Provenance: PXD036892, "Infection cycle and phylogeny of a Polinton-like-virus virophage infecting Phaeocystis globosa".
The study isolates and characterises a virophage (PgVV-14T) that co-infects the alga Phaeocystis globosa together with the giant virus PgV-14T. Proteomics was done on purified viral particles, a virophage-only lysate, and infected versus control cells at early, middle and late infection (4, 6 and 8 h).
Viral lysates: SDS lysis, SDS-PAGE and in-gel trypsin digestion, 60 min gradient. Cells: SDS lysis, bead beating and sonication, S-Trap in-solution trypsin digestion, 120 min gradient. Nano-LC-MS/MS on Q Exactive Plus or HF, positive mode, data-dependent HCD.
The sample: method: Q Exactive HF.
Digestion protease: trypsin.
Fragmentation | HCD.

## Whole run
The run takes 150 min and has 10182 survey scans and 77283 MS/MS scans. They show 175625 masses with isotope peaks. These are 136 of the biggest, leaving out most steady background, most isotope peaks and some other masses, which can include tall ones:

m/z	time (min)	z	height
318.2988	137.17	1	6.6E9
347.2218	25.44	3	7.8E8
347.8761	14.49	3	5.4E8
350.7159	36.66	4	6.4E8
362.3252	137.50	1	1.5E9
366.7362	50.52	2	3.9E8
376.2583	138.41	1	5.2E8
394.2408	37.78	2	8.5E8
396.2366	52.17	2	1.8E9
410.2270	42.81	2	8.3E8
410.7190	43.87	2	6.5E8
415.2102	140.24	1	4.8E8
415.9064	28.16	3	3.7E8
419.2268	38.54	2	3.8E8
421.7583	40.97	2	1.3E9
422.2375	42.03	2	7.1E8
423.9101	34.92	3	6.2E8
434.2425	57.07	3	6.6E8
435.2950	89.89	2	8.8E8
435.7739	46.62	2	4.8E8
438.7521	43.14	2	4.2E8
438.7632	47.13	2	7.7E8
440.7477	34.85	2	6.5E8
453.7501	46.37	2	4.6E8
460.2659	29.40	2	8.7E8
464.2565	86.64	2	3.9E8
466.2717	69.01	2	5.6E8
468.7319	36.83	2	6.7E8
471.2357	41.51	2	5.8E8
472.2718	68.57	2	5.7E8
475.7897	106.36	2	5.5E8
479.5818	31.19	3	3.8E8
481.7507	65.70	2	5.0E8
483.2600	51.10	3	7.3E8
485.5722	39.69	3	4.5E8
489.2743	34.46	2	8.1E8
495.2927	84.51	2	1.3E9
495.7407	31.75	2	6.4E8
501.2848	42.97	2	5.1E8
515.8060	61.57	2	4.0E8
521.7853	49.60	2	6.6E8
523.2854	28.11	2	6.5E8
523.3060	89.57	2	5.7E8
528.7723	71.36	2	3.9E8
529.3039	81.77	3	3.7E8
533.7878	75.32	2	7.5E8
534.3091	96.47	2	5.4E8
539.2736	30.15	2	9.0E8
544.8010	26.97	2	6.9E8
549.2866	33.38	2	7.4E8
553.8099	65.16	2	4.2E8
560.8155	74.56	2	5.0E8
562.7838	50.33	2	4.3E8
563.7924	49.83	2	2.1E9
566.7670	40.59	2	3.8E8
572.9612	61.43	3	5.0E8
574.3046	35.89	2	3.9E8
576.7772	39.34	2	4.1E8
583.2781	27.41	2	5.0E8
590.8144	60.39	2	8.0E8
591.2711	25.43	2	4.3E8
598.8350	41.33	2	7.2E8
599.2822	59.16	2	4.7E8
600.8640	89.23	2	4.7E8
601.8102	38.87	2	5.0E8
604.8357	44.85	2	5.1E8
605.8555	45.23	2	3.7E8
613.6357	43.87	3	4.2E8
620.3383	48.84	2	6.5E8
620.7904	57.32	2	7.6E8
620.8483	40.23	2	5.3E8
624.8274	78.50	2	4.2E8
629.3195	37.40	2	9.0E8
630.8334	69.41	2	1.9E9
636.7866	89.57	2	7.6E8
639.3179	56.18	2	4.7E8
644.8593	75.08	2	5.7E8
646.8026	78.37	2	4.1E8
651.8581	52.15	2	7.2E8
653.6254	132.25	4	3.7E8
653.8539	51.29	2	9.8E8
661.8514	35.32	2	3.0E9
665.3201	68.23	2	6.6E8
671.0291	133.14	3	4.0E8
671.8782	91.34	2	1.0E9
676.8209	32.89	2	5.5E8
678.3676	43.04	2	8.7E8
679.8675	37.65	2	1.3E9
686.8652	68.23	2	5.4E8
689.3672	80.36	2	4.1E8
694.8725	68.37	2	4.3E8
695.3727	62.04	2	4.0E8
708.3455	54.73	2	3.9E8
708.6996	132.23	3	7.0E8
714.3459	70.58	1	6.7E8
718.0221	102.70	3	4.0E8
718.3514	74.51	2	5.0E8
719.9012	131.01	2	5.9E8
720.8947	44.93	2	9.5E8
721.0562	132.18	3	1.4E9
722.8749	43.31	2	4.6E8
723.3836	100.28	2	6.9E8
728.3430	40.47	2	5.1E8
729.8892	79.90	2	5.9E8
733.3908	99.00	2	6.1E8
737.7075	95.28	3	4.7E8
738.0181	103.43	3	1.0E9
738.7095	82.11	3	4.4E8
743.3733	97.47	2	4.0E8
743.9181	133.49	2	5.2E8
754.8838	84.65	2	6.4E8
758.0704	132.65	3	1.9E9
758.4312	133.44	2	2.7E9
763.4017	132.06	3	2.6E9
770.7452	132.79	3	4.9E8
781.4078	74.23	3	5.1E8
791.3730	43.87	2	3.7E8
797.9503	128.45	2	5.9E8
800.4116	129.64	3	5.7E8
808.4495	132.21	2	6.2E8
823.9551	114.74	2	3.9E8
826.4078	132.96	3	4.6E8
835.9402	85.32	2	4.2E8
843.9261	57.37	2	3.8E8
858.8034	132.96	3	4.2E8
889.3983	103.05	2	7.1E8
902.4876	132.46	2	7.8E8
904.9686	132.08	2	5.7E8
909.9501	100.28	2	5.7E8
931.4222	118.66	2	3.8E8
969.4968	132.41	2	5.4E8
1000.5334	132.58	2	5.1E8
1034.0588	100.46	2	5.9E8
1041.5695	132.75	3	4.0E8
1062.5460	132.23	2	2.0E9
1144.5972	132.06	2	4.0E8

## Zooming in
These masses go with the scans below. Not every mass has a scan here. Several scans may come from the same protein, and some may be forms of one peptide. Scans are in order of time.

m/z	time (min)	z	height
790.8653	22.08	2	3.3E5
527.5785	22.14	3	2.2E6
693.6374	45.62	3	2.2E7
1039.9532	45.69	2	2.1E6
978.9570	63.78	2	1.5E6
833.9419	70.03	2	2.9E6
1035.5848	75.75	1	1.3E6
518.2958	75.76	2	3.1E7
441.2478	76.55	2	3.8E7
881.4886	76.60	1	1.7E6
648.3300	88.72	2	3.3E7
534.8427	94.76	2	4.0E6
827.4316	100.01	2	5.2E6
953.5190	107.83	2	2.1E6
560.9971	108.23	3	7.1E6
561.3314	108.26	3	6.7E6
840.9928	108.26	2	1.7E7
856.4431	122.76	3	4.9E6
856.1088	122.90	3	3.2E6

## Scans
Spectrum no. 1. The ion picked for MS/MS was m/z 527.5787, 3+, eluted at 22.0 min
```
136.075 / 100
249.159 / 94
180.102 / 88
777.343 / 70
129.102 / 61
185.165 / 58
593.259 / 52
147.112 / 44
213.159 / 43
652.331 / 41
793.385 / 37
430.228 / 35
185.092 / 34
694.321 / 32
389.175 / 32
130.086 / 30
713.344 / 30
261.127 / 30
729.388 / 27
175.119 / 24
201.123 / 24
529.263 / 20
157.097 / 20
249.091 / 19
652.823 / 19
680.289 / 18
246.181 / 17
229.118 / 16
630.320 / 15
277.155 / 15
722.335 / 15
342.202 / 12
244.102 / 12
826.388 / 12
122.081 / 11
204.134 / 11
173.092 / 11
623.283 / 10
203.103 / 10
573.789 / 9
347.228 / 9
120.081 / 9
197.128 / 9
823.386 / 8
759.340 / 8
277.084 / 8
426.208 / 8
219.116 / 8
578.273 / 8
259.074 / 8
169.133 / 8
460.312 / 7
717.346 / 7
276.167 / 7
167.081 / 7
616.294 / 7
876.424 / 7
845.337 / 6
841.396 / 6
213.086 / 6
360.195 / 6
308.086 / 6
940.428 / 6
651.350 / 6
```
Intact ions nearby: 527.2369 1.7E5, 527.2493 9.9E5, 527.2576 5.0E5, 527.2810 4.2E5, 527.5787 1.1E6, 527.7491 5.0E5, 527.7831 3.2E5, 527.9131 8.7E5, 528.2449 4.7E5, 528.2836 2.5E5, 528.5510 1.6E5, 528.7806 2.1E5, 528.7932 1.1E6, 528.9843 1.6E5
Likeliest peptide: M(ox)EGTGGRGEDDLTVK [strong]
Protein: DNA-directed RNA polymerase subunit (PANT1444_LOCUS16031, A0A7S0F3Y5, Phaeocystis antarctica)
Peak identities:
129.10  y1-H2O
130.09  y1-NH3
147.11  y1
213.09  b2-CH4SO
246.18  y2
249.09  a2
259.07  b2-H2O
277.08  b2
347.23  y3
460.31  y4
573.79  y11++
652.82  y13++
717.35  y14++
876.42  y8

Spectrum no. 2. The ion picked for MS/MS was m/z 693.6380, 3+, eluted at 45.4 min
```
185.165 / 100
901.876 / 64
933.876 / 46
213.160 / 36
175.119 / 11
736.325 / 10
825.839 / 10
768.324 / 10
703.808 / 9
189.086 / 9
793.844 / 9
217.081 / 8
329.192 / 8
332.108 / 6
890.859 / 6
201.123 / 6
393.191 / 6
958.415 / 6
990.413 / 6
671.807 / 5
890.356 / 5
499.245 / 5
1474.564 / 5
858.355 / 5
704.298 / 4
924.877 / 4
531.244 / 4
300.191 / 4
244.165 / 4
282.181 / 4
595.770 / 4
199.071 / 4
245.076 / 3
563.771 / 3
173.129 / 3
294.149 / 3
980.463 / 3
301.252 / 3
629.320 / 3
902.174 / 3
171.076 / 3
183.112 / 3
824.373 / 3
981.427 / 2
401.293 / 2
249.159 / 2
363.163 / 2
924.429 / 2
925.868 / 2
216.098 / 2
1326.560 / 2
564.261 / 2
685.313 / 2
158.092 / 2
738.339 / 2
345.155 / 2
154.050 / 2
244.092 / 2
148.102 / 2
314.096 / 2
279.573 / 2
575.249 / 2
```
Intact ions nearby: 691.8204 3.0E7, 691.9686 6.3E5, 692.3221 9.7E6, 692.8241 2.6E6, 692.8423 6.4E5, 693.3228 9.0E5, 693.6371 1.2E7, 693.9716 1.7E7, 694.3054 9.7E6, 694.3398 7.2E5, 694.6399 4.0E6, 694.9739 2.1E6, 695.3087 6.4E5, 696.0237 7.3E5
Likeliest peptide: VLSQ(deam)DESEEGYRYEAM(ox)R [very strong]
Protein: Uncharacterized protein (PANT1444_LOCUS19508, A0A7S0I1W4, Phaeocystis antarctica)
Peak identities:
158.09  y1-NH3
173.13  LS-CO internal
175.12  y1
183.11  LS-H2O internal
185.17  a2
189.09  SQ(deam)-CO internal
199.07  SQ(deam)-H2O internal
201.12  LS internal
213.16  b2
217.08  SQ(deam) internal
245.08  Q(deam)D internal
282.18  b3-H2O
300.19  b3
314.10  SQ(deam)D-H2O internal
329.19  y3-CH4SO
332.11  SQ(deam)D internal
393.19  y3
499.25  y8-CH4SO++
531.24  y8++
563.77  y9-CH4SO++
595.77  y9++
671.81  y11-CH4SO++
703.81  y11++
736.33  y12-CH4SO++
768.32  y12++
793.84  y13-CH4SO++
824.37  y6-NH3
825.84  y13++
858.36  y14-CH4SO++
890.36  y14++
890.86  y14++ iso1
901.88  y15-CH4SO++
924.88  y15-H2O++
933.88  y15++
958.42  y16-CH4SO++
990.41  y16++

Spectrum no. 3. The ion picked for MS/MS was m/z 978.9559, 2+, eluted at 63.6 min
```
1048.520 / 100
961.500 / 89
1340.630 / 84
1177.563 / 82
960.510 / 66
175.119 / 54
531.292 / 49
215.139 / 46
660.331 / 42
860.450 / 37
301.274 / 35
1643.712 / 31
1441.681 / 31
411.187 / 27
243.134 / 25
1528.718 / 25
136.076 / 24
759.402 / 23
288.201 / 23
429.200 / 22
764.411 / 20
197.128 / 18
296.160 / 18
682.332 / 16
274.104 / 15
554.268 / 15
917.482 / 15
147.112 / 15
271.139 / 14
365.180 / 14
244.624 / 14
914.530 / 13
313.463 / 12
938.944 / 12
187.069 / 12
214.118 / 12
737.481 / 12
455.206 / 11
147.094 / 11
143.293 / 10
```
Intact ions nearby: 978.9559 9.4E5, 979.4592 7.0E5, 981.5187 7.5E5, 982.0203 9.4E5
Likeliest peptide: no reliable match

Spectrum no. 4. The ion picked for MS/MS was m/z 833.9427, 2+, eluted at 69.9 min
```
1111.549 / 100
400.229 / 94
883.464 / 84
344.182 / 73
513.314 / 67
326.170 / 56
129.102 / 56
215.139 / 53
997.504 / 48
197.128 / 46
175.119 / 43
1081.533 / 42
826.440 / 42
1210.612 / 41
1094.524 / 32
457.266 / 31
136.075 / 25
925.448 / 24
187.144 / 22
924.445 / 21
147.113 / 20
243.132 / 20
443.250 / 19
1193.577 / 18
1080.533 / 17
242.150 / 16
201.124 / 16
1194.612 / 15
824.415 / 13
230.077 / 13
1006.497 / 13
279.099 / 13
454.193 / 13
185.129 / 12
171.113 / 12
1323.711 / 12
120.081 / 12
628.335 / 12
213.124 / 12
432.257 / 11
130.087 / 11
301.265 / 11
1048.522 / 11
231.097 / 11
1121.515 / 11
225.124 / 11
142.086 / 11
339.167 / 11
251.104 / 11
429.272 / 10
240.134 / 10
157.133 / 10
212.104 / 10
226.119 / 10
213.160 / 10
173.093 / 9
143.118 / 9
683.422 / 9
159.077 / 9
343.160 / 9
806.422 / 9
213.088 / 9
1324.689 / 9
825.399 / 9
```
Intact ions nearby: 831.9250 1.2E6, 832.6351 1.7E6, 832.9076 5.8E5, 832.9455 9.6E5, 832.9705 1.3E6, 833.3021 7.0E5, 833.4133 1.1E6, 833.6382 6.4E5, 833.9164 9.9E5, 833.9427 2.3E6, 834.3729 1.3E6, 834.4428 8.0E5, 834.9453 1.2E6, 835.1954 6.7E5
Likeliest peptide: LTELVNNGPTDLPGAR [very strong]
Protein: DNA-directed RNA polymerase subunit (PANT1444_LOCUS16031, A0A7S0F3Y5, Phaeocystis antarctica)
Peak identities:
175.12  y1
187.14  a2
197.13  b2-H2O
213.09  TE-H2O internal
213.16  LV internal
215.14  b2
225.12  EL-H2O internal
226.12  PGA internal
231.10  TE internal
243.13  EL internal
326.17  b3-H2O
344.18  b3
400.23  y4
429.27  a4
443.25  TELV internal
457.27  b4
513.31  y5
628.34  y6
824.42  b8-NH3
826.44  y8
883.46  y9
997.50  y10
1094.52  y11-NH3
1111.55  y11
1210.61  y12
1323.71  y13

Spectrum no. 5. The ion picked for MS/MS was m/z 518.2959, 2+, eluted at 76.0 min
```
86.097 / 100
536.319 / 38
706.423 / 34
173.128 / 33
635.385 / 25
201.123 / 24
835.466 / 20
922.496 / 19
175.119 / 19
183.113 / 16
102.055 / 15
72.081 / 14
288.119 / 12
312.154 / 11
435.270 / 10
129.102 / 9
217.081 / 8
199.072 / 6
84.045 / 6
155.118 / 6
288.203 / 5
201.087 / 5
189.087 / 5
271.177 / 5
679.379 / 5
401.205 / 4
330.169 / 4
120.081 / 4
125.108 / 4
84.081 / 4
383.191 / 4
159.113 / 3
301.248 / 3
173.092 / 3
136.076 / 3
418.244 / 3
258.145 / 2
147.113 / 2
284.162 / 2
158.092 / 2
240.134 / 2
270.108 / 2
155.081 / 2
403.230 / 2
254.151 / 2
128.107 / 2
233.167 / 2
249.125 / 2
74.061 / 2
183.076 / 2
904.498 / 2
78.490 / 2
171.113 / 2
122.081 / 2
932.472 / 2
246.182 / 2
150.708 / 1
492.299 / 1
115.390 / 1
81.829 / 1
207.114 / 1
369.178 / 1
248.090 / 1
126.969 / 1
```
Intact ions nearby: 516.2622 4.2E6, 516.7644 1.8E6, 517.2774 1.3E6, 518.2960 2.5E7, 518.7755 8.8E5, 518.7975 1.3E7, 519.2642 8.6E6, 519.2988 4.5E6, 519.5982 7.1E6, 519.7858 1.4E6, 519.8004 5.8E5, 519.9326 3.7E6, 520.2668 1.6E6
Likeliest peptide: LSEAVTFLR [very strong]
Protein: Uncharacterized protein (PANT1444_LOCUS19508, A0A7S0I1W4, Phaeocystis antarctica)
Peak identities:
72.08  imm V
74.06  imm T
84.05  imm E-H2O
86.10  imm L/I
102.06  imm E
120.08  imm F
158.09  y1-NH3
171.11  AV internal
173.09  EA-CO internal
173.13  a2
175.12  y1
183.08  EA-H2O internal
183.11  b2-H2O
189.09  SE-CO internal
199.07  SE-H2O internal
201.09  EA internal
201.12  b2
217.08  SE internal
249.13  TF internal
270.11  SEA-H2O internal
271.18  y2-NH3
288.12  SEA internal
288.20  y2
312.15  b3-H2O
330.17  b3
383.19  b4-H2O
401.21  b4
435.27  y3
536.32  y4
635.39  y5
706.42  y6
835.47  y7
922.50  y8

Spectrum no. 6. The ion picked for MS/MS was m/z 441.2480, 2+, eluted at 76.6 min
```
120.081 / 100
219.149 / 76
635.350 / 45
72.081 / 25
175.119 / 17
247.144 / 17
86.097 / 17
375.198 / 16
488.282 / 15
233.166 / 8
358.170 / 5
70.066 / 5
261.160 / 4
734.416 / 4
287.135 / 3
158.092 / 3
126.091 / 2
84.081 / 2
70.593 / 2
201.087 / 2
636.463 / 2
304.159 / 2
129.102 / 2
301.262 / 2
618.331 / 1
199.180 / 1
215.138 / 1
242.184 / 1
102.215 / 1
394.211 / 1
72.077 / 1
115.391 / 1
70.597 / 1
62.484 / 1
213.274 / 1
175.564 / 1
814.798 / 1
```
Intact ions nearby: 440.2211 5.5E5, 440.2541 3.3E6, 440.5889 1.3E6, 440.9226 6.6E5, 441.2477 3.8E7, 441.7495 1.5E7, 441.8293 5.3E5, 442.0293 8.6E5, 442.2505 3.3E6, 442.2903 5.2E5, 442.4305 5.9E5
Likeliest peptide: FVFLAER [very strong]
Protein: Uncharacterized protein (PANT1444_LOCUS19508, A0A7S0I1W4, Phaeocystis antarctica)
Peak identities:
72.08  imm V
86.10  imm L/I
120.08  imm F
158.09  y1-NH3
175.12  y1
201.09  AE internal
219.15  a2
233.17  FL-CO internal
247.14  b2
261.16  FL internal
287.14  y2-NH3
304.16  y2
358.17  y3-NH3
375.20  y3
394.21  b3
488.28  y4
635.35  y5
734.42  y6

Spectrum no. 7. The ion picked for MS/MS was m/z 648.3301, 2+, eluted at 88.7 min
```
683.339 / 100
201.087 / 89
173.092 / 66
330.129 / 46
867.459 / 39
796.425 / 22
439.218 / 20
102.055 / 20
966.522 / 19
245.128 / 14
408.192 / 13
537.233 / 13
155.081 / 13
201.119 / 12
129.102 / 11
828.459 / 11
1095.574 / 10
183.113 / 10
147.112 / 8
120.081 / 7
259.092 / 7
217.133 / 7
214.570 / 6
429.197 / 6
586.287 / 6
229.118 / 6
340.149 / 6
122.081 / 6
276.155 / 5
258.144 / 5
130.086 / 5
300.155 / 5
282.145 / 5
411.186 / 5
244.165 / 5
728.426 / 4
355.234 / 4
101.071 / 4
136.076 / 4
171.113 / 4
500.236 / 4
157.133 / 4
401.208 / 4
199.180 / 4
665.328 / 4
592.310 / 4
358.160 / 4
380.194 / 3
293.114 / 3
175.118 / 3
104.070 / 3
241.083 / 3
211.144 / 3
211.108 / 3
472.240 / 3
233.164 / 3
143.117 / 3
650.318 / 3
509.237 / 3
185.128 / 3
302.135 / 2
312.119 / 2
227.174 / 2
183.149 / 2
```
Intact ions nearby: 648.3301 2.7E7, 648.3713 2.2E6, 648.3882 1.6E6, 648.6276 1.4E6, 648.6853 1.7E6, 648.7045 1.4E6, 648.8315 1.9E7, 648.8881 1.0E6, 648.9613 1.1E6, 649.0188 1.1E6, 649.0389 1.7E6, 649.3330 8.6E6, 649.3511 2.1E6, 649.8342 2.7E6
Likeliest peptide: AEEVALPFYEK [very strong]
Protein: Uncharacterized protein (PANT1444_LOCUS19508, A0A7S0I1W4, Phaeocystis antarctica)
Peak identities:
102.06  imm E
120.08  imm F
129.10  y1-H2O
130.09  y1-NH3
136.08  imm Y
143.12  VA-CO internal
147.11  y1
157.13  AL-CO internal
171.11  VA internal
173.09  a2
183.15  LP-CO internal
185.13  AL internal
201.09  b2
211.11  EV-H2O internal
211.14  LP internal
217.13  PF-CO internal
229.12  EV internal
241.08  EE-H2O internal
245.13  PF internal
258.14  y2-H2O
259.09  EE internal
276.16  y2
282.15  EVA-H2O internal
293.11  YE internal
300.16  EVA internal
302.14  a3
312.12  b3-H2O
330.13  b3
340.15  EEV-H2O internal
358.16  EEV internal
408.19  PFY internal
411.19  b4-H2O
429.20  b4
439.22  y3
472.24  a5
500.24  b5
537.23  PFYE internal
586.29  y4
665.33  y5-H2O
683.34  y5
796.43  y6
867.46  y7
966.52  y8
1095.57  y9

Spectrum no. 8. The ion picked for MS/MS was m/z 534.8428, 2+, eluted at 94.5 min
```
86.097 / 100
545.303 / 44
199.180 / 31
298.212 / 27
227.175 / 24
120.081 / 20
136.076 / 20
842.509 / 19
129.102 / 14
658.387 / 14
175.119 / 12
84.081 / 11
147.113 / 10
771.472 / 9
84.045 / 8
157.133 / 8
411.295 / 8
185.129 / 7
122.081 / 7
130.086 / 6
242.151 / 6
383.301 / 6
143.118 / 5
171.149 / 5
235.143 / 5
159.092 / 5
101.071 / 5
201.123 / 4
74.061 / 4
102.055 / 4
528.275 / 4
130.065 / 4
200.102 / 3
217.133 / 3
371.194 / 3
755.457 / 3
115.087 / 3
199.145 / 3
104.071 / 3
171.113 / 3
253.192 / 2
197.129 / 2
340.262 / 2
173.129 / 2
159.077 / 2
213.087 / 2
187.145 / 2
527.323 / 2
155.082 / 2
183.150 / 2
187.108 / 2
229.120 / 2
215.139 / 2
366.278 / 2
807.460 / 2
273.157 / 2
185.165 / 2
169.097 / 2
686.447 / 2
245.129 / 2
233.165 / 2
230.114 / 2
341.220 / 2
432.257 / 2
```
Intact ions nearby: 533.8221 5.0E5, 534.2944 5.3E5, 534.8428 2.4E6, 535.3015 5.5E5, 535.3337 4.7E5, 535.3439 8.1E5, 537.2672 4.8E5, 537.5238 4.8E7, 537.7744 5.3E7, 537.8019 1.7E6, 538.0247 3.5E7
Likeliest peptide: LLALLPSSVR [very strong]
Protein: Peptidase S8/S53 domain-containing protein (PANT1444_LOCUS701, A0A7S0HBK3, Phaeocystis antarctica)
Peak identities:
86.10  imm L/I
157.13  LA-CO internal
169.10  SV-H2O internal
175.12  y1
185.13  LA internal
187.11  SV internal
199.18  a2
227.18  b2
273.16  y5++
298.21  b3
371.19  PSSV internal
383.30  a4
411.30  b4
528.28  y5-NH3
545.30  y5
658.39  y6
771.47  y7
842.51  y8

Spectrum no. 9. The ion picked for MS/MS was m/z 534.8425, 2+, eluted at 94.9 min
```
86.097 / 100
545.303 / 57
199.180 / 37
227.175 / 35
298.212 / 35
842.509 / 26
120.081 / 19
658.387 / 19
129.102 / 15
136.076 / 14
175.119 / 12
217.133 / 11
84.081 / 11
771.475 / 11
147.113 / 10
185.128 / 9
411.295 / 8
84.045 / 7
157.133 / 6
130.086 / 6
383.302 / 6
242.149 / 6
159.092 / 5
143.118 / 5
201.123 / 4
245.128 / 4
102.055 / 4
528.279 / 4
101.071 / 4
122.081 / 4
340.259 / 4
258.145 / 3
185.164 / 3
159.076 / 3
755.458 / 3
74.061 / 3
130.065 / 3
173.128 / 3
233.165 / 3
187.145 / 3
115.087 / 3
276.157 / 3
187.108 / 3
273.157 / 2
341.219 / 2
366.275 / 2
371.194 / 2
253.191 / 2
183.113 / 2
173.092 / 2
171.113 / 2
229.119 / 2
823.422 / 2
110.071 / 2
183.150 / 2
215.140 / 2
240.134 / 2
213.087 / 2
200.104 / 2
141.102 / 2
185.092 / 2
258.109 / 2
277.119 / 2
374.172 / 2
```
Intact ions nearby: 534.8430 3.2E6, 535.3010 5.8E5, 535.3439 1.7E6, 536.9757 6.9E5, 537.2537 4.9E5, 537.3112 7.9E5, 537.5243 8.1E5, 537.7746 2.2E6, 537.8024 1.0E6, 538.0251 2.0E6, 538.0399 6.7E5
Same precursor as scan 8 and at about the same time. Recurring here: that scan's b3, b4, y1, y5, y5++, y6, y7 and y8.
Likeliest peptide: LLALLPSSVR [very strong]
Protein: Peptidase S8/S53 domain-containing protein (PANT1444_LOCUS701, A0A7S0HBK3, Phaeocystis antarctica)
Peak identities:
86.10  imm L/I
157.13  LA-CO internal
175.12  y1
185.09  PS internal
185.13  LA internal
187.11  SV internal
199.18  a2
227.18  b2
273.16  y5++
298.21  b3
371.19  PSSV internal
383.30  a4
411.30  b4
528.28  y5-NH3
545.30  y5
658.39  y6
771.48  y7
842.51  y8

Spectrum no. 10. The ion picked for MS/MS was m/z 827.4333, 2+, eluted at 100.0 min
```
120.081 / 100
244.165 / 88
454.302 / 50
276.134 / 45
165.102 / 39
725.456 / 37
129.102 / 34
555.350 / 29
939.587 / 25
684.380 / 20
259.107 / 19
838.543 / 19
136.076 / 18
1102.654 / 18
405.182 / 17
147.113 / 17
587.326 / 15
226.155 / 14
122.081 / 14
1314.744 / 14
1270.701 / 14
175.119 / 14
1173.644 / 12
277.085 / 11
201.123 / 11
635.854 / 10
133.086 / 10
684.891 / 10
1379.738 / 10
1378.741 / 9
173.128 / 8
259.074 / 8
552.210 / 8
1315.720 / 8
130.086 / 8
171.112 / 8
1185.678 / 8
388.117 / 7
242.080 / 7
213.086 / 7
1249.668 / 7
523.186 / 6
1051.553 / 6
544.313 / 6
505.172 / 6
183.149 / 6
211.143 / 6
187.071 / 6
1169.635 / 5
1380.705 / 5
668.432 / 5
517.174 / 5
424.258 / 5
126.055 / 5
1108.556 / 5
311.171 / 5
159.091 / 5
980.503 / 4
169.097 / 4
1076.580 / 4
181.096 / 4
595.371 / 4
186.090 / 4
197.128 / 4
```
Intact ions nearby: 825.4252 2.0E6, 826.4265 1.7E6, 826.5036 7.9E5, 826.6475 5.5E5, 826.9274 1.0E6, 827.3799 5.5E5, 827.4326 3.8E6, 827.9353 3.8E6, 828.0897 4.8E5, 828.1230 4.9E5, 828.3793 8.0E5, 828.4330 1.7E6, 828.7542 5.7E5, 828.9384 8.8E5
Likeliest peptide: FQEM(ox)YTLGITPLPK [very strong]
Protein: Signal peptidase complex subunit 2 (PANT1444_LOCUS4873, A0A7S0E8D9, Phaeocystis antarctica)
Peak identities:
120.08  imm F
129.10  y1-H2O
130.09  y1-NH3
136.08  imm Y
147.11  y1
171.11  LG internal
183.15  PL-CO internal
211.14  PL internal
226.16  y2-H2O
244.17  y2
259.07  EM(ox)-H2O internal
259.11  b2-NH3
276.13  b2
277.09  EM(ox) internal
405.18  b3
454.30  y4
552.21  b4
555.35  y5
668.43  y6
725.46  y7
838.54  y8
939.59  y9
1102.65  y10
1378.74  y12
1379.74  y12 iso1

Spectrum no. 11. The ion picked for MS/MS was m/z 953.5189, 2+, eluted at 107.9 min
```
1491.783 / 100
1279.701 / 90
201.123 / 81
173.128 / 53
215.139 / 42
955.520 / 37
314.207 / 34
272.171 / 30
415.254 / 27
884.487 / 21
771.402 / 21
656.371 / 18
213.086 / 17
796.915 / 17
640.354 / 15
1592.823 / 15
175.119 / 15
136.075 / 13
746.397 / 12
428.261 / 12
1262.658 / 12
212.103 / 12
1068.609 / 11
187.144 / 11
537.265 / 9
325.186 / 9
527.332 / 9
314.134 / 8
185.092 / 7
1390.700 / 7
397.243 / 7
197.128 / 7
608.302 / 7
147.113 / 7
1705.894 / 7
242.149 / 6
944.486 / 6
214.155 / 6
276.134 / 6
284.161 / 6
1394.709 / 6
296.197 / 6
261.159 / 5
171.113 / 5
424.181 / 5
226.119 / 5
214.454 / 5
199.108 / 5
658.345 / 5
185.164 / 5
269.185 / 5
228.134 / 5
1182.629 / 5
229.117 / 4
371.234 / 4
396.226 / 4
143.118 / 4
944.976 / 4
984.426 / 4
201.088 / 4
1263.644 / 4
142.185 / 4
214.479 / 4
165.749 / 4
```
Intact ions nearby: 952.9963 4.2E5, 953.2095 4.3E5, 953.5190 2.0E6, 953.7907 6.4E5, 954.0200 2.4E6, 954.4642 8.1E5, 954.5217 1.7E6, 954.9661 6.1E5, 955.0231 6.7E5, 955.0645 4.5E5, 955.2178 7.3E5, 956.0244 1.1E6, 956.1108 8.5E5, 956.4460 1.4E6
Likeliest peptide: TVITPDPNLAIDEVGVPR [very strong]
Protein: DNA-directed RNA polymerase subunit (PANT1444_LOCUS16031, A0A7S0F3Y5, Phaeocystis antarctica)
Peak identities:
171.11  TP-CO internal
173.13  a2
175.12  y1
185.09  PD-CO internal
187.14  IT-CO internal
197.13  VP internal
199.11  TP internal
201.12  b2
212.10  PN internal
213.09  PD internal
215.14  IT internal
228.13  NL internal
229.12  ID internal
272.17  y2
296.20  b3-H2O
314.13  TPD internal
314.21  b3
325.19  PNL internal
371.23  y3
396.23  PNLA internal
397.24  b4-H2O
415.25  b4
424.18  PDPN internal
428.26  y4
527.33  y5
537.27  PDPNL internal
608.30  PDPNLA internal
640.35  y12++
656.37  y6
746.40  y14++
771.40  y7
796.92  y15++
884.49  y8
955.52  y9
1068.61  y10
1262.66  y12-NH3
1279.70  y12
1394.71  y13
1491.78  y14
1592.82  y15
1705.89  y16

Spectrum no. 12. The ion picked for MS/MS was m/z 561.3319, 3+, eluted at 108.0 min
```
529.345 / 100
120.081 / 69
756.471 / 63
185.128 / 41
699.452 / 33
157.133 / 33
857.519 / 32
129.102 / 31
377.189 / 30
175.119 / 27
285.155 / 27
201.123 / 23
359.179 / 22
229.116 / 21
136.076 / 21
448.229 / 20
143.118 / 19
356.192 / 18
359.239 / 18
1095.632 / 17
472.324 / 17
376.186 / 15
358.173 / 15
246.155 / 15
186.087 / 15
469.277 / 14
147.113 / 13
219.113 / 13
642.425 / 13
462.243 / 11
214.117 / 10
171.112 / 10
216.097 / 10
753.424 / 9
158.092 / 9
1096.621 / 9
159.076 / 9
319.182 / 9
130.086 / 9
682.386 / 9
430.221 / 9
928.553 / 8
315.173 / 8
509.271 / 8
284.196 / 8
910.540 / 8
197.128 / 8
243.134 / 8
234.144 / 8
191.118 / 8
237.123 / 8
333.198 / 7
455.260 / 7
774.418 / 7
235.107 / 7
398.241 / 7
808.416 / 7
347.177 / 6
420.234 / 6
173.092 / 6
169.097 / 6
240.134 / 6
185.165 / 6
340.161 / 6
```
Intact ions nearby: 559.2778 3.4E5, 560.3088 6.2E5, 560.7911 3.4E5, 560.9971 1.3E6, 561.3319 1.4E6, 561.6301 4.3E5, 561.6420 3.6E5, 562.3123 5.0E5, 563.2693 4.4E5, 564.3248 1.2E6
Likeliest peptide: LAVNAVGGAATGGLGLLAR via the M+1 peak [very strong]
Protein: Uncharacterized protein (PANT1444_LOCUS19508, A0A7S0I1W4, Phaeocystis antarctica)
Peak identities:
143.12  AV-CO internal
157.13  a2
158.09  y1-NH3
159.08  TG internal
171.11  AV internal
173.09  AT internal
175.12  y1
185.13  b2
186.09  NA internal
214.12  VN internal
216.10  TGG internal
246.16  y2
284.20  b3
285.16  AVN internal
356.19  AVNA internal
359.24  y3
398.24  b4
469.28  b5
472.32  y4
529.35  y5
642.43  y6
682.39  b8
699.45  y7
753.42  b9
756.47  y8
857.52  y9
910.54  y10-H2O
928.55  y10
1095.63  y13-H2O

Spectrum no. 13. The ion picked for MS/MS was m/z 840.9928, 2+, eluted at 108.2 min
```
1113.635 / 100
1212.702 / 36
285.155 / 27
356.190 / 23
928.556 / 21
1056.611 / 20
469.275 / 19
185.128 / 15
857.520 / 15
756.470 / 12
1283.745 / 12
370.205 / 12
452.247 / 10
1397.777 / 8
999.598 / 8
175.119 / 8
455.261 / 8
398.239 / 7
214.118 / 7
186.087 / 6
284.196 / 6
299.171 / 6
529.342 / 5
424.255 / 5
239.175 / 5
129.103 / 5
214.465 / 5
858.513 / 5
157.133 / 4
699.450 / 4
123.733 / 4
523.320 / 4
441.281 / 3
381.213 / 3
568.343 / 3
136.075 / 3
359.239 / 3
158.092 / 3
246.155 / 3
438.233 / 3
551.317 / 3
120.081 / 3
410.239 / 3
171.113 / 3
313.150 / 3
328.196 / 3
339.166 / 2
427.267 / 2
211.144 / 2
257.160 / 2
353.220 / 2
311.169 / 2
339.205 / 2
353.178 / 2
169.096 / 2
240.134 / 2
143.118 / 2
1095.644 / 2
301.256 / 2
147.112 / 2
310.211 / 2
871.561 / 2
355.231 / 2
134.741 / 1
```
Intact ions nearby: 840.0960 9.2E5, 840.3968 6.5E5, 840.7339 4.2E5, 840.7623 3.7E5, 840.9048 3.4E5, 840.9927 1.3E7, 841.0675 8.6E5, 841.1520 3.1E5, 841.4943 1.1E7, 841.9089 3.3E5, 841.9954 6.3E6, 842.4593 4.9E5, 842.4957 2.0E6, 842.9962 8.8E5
Likeliest peptide: LAVNAVGGAATGGLGLLAR [very strong]
Protein: Uncharacterized protein (PANT1444_LOCUS19508, A0A7S0I1W4, Phaeocystis antarctica)
Peak identities:
143.12  AV-CO internal
157.13  a2
158.09  y1-NH3
171.11  AV internal
175.12  y1
185.13  b2
186.09  NA internal
214.12  VN internal
246.16  y2
284.20  b3
285.16  AVN internal
355.23  GLLA internal
356.19  AVNA internal
359.24  y3
381.21  b4-NH3
398.24  b4
441.28  a5
452.25  b5-NH3
469.28  b5
529.34  y5
551.32  b6-NH3
568.34  b6
699.45  y7
756.47  y8
857.52  y9
928.56  y10
999.60  y11
1056.61  y12
1113.64  y13
1212.70  y14
1283.75  y15
1397.78  y16

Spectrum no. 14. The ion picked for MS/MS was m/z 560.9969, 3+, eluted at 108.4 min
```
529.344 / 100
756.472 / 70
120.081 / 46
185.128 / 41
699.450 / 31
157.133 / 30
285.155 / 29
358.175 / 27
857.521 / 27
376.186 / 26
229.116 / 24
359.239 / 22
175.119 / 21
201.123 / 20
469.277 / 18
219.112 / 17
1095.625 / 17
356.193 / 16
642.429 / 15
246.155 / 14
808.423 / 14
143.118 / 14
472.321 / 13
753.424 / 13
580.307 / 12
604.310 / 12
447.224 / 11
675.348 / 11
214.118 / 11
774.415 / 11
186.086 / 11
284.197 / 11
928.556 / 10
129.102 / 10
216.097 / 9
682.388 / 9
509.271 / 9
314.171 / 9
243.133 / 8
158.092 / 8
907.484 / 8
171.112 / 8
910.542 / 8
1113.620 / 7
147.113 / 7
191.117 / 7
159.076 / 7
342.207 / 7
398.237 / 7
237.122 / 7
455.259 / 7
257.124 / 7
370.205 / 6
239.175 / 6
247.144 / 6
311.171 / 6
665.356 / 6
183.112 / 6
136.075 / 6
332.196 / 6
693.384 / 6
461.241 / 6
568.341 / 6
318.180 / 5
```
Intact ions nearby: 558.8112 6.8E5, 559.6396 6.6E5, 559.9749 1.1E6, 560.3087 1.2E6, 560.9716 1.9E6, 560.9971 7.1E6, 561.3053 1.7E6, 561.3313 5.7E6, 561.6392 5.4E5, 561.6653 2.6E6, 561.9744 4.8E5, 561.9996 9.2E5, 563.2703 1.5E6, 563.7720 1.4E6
Same neutral mass as scan 13, at another charge and at about the same time. Recurring here: scan 13's y1, y2, y3, y5, y7, y8, y9 and y10.
Likeliest peptide: LAVNAVGGAATGGLGLLAR [very strong]
Protein: Uncharacterized protein (PANT1444_LOCUS19508, A0A7S0I1W4, Phaeocystis antarctica)
Peak identities:
143.12  AV-CO internal
157.13  a2
158.09  y1-NH3
159.08  TG internal
171.11  AV internal
175.12  y1
185.13  b2
186.09  NA internal
214.12  VN internal
216.10  TGG internal
246.16  y2
257.12  GGAA internal
284.20  b3
285.16  AVN internal
356.19  AVNA internal
359.24  y3
398.24  b4
469.28  b5
472.32  y4
529.34  y5
568.34  b6
642.43  y6
665.36  b8-NH3
682.39  b8
699.45  y7
753.42  b9
756.47  y8
857.52  y9
910.54  y10-H2O
928.56  y10
1095.63  y13-H2O

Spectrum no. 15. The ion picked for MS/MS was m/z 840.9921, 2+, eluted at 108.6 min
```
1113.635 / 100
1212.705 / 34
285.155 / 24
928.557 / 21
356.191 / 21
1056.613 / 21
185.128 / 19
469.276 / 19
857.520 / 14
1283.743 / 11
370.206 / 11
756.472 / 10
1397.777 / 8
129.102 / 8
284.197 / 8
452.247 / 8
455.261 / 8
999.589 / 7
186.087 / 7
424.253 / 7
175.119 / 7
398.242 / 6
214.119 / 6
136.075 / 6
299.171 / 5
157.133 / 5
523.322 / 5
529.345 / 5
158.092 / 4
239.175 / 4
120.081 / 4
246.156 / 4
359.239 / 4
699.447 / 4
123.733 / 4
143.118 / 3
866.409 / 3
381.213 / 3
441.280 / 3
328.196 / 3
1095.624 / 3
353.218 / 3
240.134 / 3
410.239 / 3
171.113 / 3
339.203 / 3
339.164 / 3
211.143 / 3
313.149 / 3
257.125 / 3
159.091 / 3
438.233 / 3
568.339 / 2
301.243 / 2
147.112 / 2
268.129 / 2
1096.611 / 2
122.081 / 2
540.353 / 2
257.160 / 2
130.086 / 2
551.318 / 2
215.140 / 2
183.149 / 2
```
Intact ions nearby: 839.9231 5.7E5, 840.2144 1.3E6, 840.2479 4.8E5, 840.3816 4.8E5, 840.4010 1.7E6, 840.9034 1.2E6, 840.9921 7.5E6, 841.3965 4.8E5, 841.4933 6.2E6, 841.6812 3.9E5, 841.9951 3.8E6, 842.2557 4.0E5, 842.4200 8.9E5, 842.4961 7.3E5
The same neutral mass as scan 14, at another charge and at about the same time. The peaks in common include scan 14's y1, y2, y3, y5, y7, y8, y9 and y10.
Likeliest peptide: LAVNAVGGAATGGLGLLAR [very strong]
Protein: Uncharacterized protein (PANT1444_LOCUS19508, A0A7S0I1W4, Phaeocystis antarctica)
Peak identities:
143.12  AV-CO internal
157.13  a2
158.09  y1-NH3
171.11  AV internal
175.12  y1
185.13  b2
186.09  NA internal
214.12  VN internal
246.16  y2
257.13  GGAA internal
284.20  b3
285.16  AVN internal
356.19  AVNA internal
359.24  y3
381.21  b4-NH3
398.24  b4
441.28  a5
452.25  b5-NH3
469.28  b5
529.35  y5
540.35  a6
551.32  b6-NH3
568.34  b6
699.45  y7
756.47  y8
857.52  y9
928.56  y10
999.59  y11
1056.61  y12
1095.62  y13-H2O
1096.61  y13-NH3
1113.64  y13
1212.71  y14
1283.74  y15
1397.78  y16

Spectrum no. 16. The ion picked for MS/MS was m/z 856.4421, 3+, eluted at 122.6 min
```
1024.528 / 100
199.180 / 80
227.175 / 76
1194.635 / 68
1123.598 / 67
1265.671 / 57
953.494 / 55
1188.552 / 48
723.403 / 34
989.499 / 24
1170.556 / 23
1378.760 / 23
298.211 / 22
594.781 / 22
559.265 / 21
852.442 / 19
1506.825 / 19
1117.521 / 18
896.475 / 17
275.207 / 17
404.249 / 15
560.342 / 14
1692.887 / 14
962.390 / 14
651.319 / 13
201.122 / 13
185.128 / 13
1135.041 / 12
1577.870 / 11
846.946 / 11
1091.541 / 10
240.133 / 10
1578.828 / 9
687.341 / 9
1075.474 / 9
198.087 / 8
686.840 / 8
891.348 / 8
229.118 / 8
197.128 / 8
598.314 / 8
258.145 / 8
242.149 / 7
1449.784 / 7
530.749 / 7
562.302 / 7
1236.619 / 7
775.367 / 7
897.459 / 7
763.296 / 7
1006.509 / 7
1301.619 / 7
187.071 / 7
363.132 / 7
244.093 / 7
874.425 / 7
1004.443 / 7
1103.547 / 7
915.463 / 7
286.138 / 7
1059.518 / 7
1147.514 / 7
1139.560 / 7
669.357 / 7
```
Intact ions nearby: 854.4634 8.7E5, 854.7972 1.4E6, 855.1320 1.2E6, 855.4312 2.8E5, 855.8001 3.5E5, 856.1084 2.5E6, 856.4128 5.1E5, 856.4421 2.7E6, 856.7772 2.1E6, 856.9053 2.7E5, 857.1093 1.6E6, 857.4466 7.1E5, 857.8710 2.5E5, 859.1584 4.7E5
Likeliest peptide: LLASGMGEVDAAALAAVATEYGVEKK via the M+3 peak [strong]
Protein: Uncharacterized protein (PANT1444_LOCUS19508, A0A7S0I1W4, Phaeocystis antarctica)
Peak identities:
185.13  LA internal
187.07  GE internal
199.18  a2
201.12  EV-CO internal
227.18  b2
229.12  EV internal
240.13  EK-H2O internal
242.15  AAV internal
258.15  EK internal
275.21  y2
286.14  GEV internal
298.21  b3
404.25  y3
560.34  y5
562.30  y10++
723.40  y6
852.44  y7
953.49  y8
1006.51  y9-H2O
1024.53  y9
1123.60  y10
1194.64  y11
1265.67  y12
1378.76  y13
1449.78  y14

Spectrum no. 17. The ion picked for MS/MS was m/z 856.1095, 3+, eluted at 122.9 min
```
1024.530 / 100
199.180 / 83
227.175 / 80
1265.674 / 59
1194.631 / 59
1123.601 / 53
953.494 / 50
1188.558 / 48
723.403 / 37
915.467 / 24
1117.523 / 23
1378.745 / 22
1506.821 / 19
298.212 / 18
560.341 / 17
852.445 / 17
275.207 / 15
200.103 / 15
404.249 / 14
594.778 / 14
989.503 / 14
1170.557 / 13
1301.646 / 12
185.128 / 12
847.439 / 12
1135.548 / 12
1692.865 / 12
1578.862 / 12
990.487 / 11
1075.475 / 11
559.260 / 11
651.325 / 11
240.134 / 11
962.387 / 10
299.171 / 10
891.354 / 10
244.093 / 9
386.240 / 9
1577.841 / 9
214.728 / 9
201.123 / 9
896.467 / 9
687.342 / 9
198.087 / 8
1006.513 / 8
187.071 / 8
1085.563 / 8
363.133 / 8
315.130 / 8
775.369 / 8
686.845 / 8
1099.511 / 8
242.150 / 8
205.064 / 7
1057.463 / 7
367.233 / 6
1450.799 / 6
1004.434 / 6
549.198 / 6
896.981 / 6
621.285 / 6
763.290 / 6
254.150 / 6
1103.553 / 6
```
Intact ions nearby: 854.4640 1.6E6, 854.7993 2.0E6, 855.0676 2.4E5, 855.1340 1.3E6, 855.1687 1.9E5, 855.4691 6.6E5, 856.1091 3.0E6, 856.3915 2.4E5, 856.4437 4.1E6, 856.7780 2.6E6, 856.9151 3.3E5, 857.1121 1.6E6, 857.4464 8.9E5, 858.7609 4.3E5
Likeliest peptide: LLASGMGEVDAAALAAVATEYGVEKK via the M+2 peak [strong]
Protein: Uncharacterized protein (PANT1444_LOCUS19508, A0A7S0I1W4, Phaeocystis antarctica)
Peak identities:
185.13  LA internal
187.07  GE internal
199.18  a2
227.18  b2
242.15  AAV internal
275.21  y2
298.21  b3
367.23  b4-H2O
386.24  y3-H2O
404.25  y3
560.34  y5
723.40  y6
852.45  y7
953.49  y8
1006.51  y9-H2O
1024.53  y9
1123.60  y10
1194.63  y11
1265.67  y12
1378.75  y13

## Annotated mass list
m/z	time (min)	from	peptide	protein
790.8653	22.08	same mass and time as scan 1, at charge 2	M(ox)EGTGGRGEDDLTVK	DNA-directed RNA polymerase subunit (A0A7S0F3Y5)
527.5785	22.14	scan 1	M(ox)EGTGGRGEDDLTVK	DNA-directed RNA polymerase subunit (A0A7S0F3Y5)
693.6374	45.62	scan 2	VLSQ(deam)DESEEGYRYEAM(ox)R	Uncharacterized protein (A0A7S0I1W4)
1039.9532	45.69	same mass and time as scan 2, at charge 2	VLSQ(deam)DESEEGYRYEAM(ox)R	Uncharacterized protein (A0A7S0I1W4)
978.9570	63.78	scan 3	unknown	-
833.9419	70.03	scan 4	LTELVNNGPTDLPGAR	DNA-directed RNA polymerase subunit (A0A7S0F3Y5)
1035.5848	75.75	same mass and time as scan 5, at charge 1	LSEAVTFLR	Uncharacterized protein (A0A7S0I1W4)
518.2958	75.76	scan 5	LSEAVTFLR	Uncharacterized protein (A0A7S0I1W4)
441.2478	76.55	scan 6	FVFLAER	Uncharacterized protein (A0A7S0I1W4)
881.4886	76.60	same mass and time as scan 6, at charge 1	FVFLAER	Uncharacterized protein (A0A7S0I1W4)
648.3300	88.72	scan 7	AEEVALPFYEK	Uncharacterized protein (A0A7S0I1W4)
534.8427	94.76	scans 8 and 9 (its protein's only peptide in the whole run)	LLALLPSSVR	Peptidase S8/S53 domain-containing protein (A0A7S0HBK3) (rests on one peptide)
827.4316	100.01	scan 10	FQEM(ox)YTLGITPLPK	Signal peptidase complex subunit 2 (A0A7S0E8D9)
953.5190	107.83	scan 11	TVITPDPNLAIDEVGVPR	DNA-directed RNA polymerase subunit (A0A7S0F3Y5)
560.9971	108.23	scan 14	LAVNAVGGAATGGLGLLAR	Uncharacterized protein (A0A7S0I1W4)
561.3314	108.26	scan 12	LAVNAVGGAATGGLGLLAR via the M+1 peak	Uncharacterized protein (A0A7S0I1W4)
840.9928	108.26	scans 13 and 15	LAVNAVGGAATGGLGLLAR	Uncharacterized protein (A0A7S0I1W4)
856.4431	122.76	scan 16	LLASGMGEVDAAALAAVATEYGVEKK via the M+3 peak	Uncharacterized protein (A0A7S0I1W4)
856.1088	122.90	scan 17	LLASGMGEVDAAALAAVATEYGVEKK via the M+2 peak	Uncharacterized protein (A0A7S0I1W4)

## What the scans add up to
- Scans 1, 4 and 11: 3 peptides of DNA-directed RNA polymerase subunit (PANT1444_LOCUS16031, A0A7S0F3Y5, Phaeocystis antarctica). These scans cover residues 239-253, 339-356 and 376-391 of its 1074 residues.
- Scans 2, 5, 6, 7, 12, 13, 14, 15, 16 and 17: 6 peptides of Uncharacterized protein (PANT1444_LOCUS19508, A0A7S0I1W4, Phaeocystis antarctica). These scans cover residues 89-107, 125-150, 229-252, 268-278 and 428-436 of its 557 residues.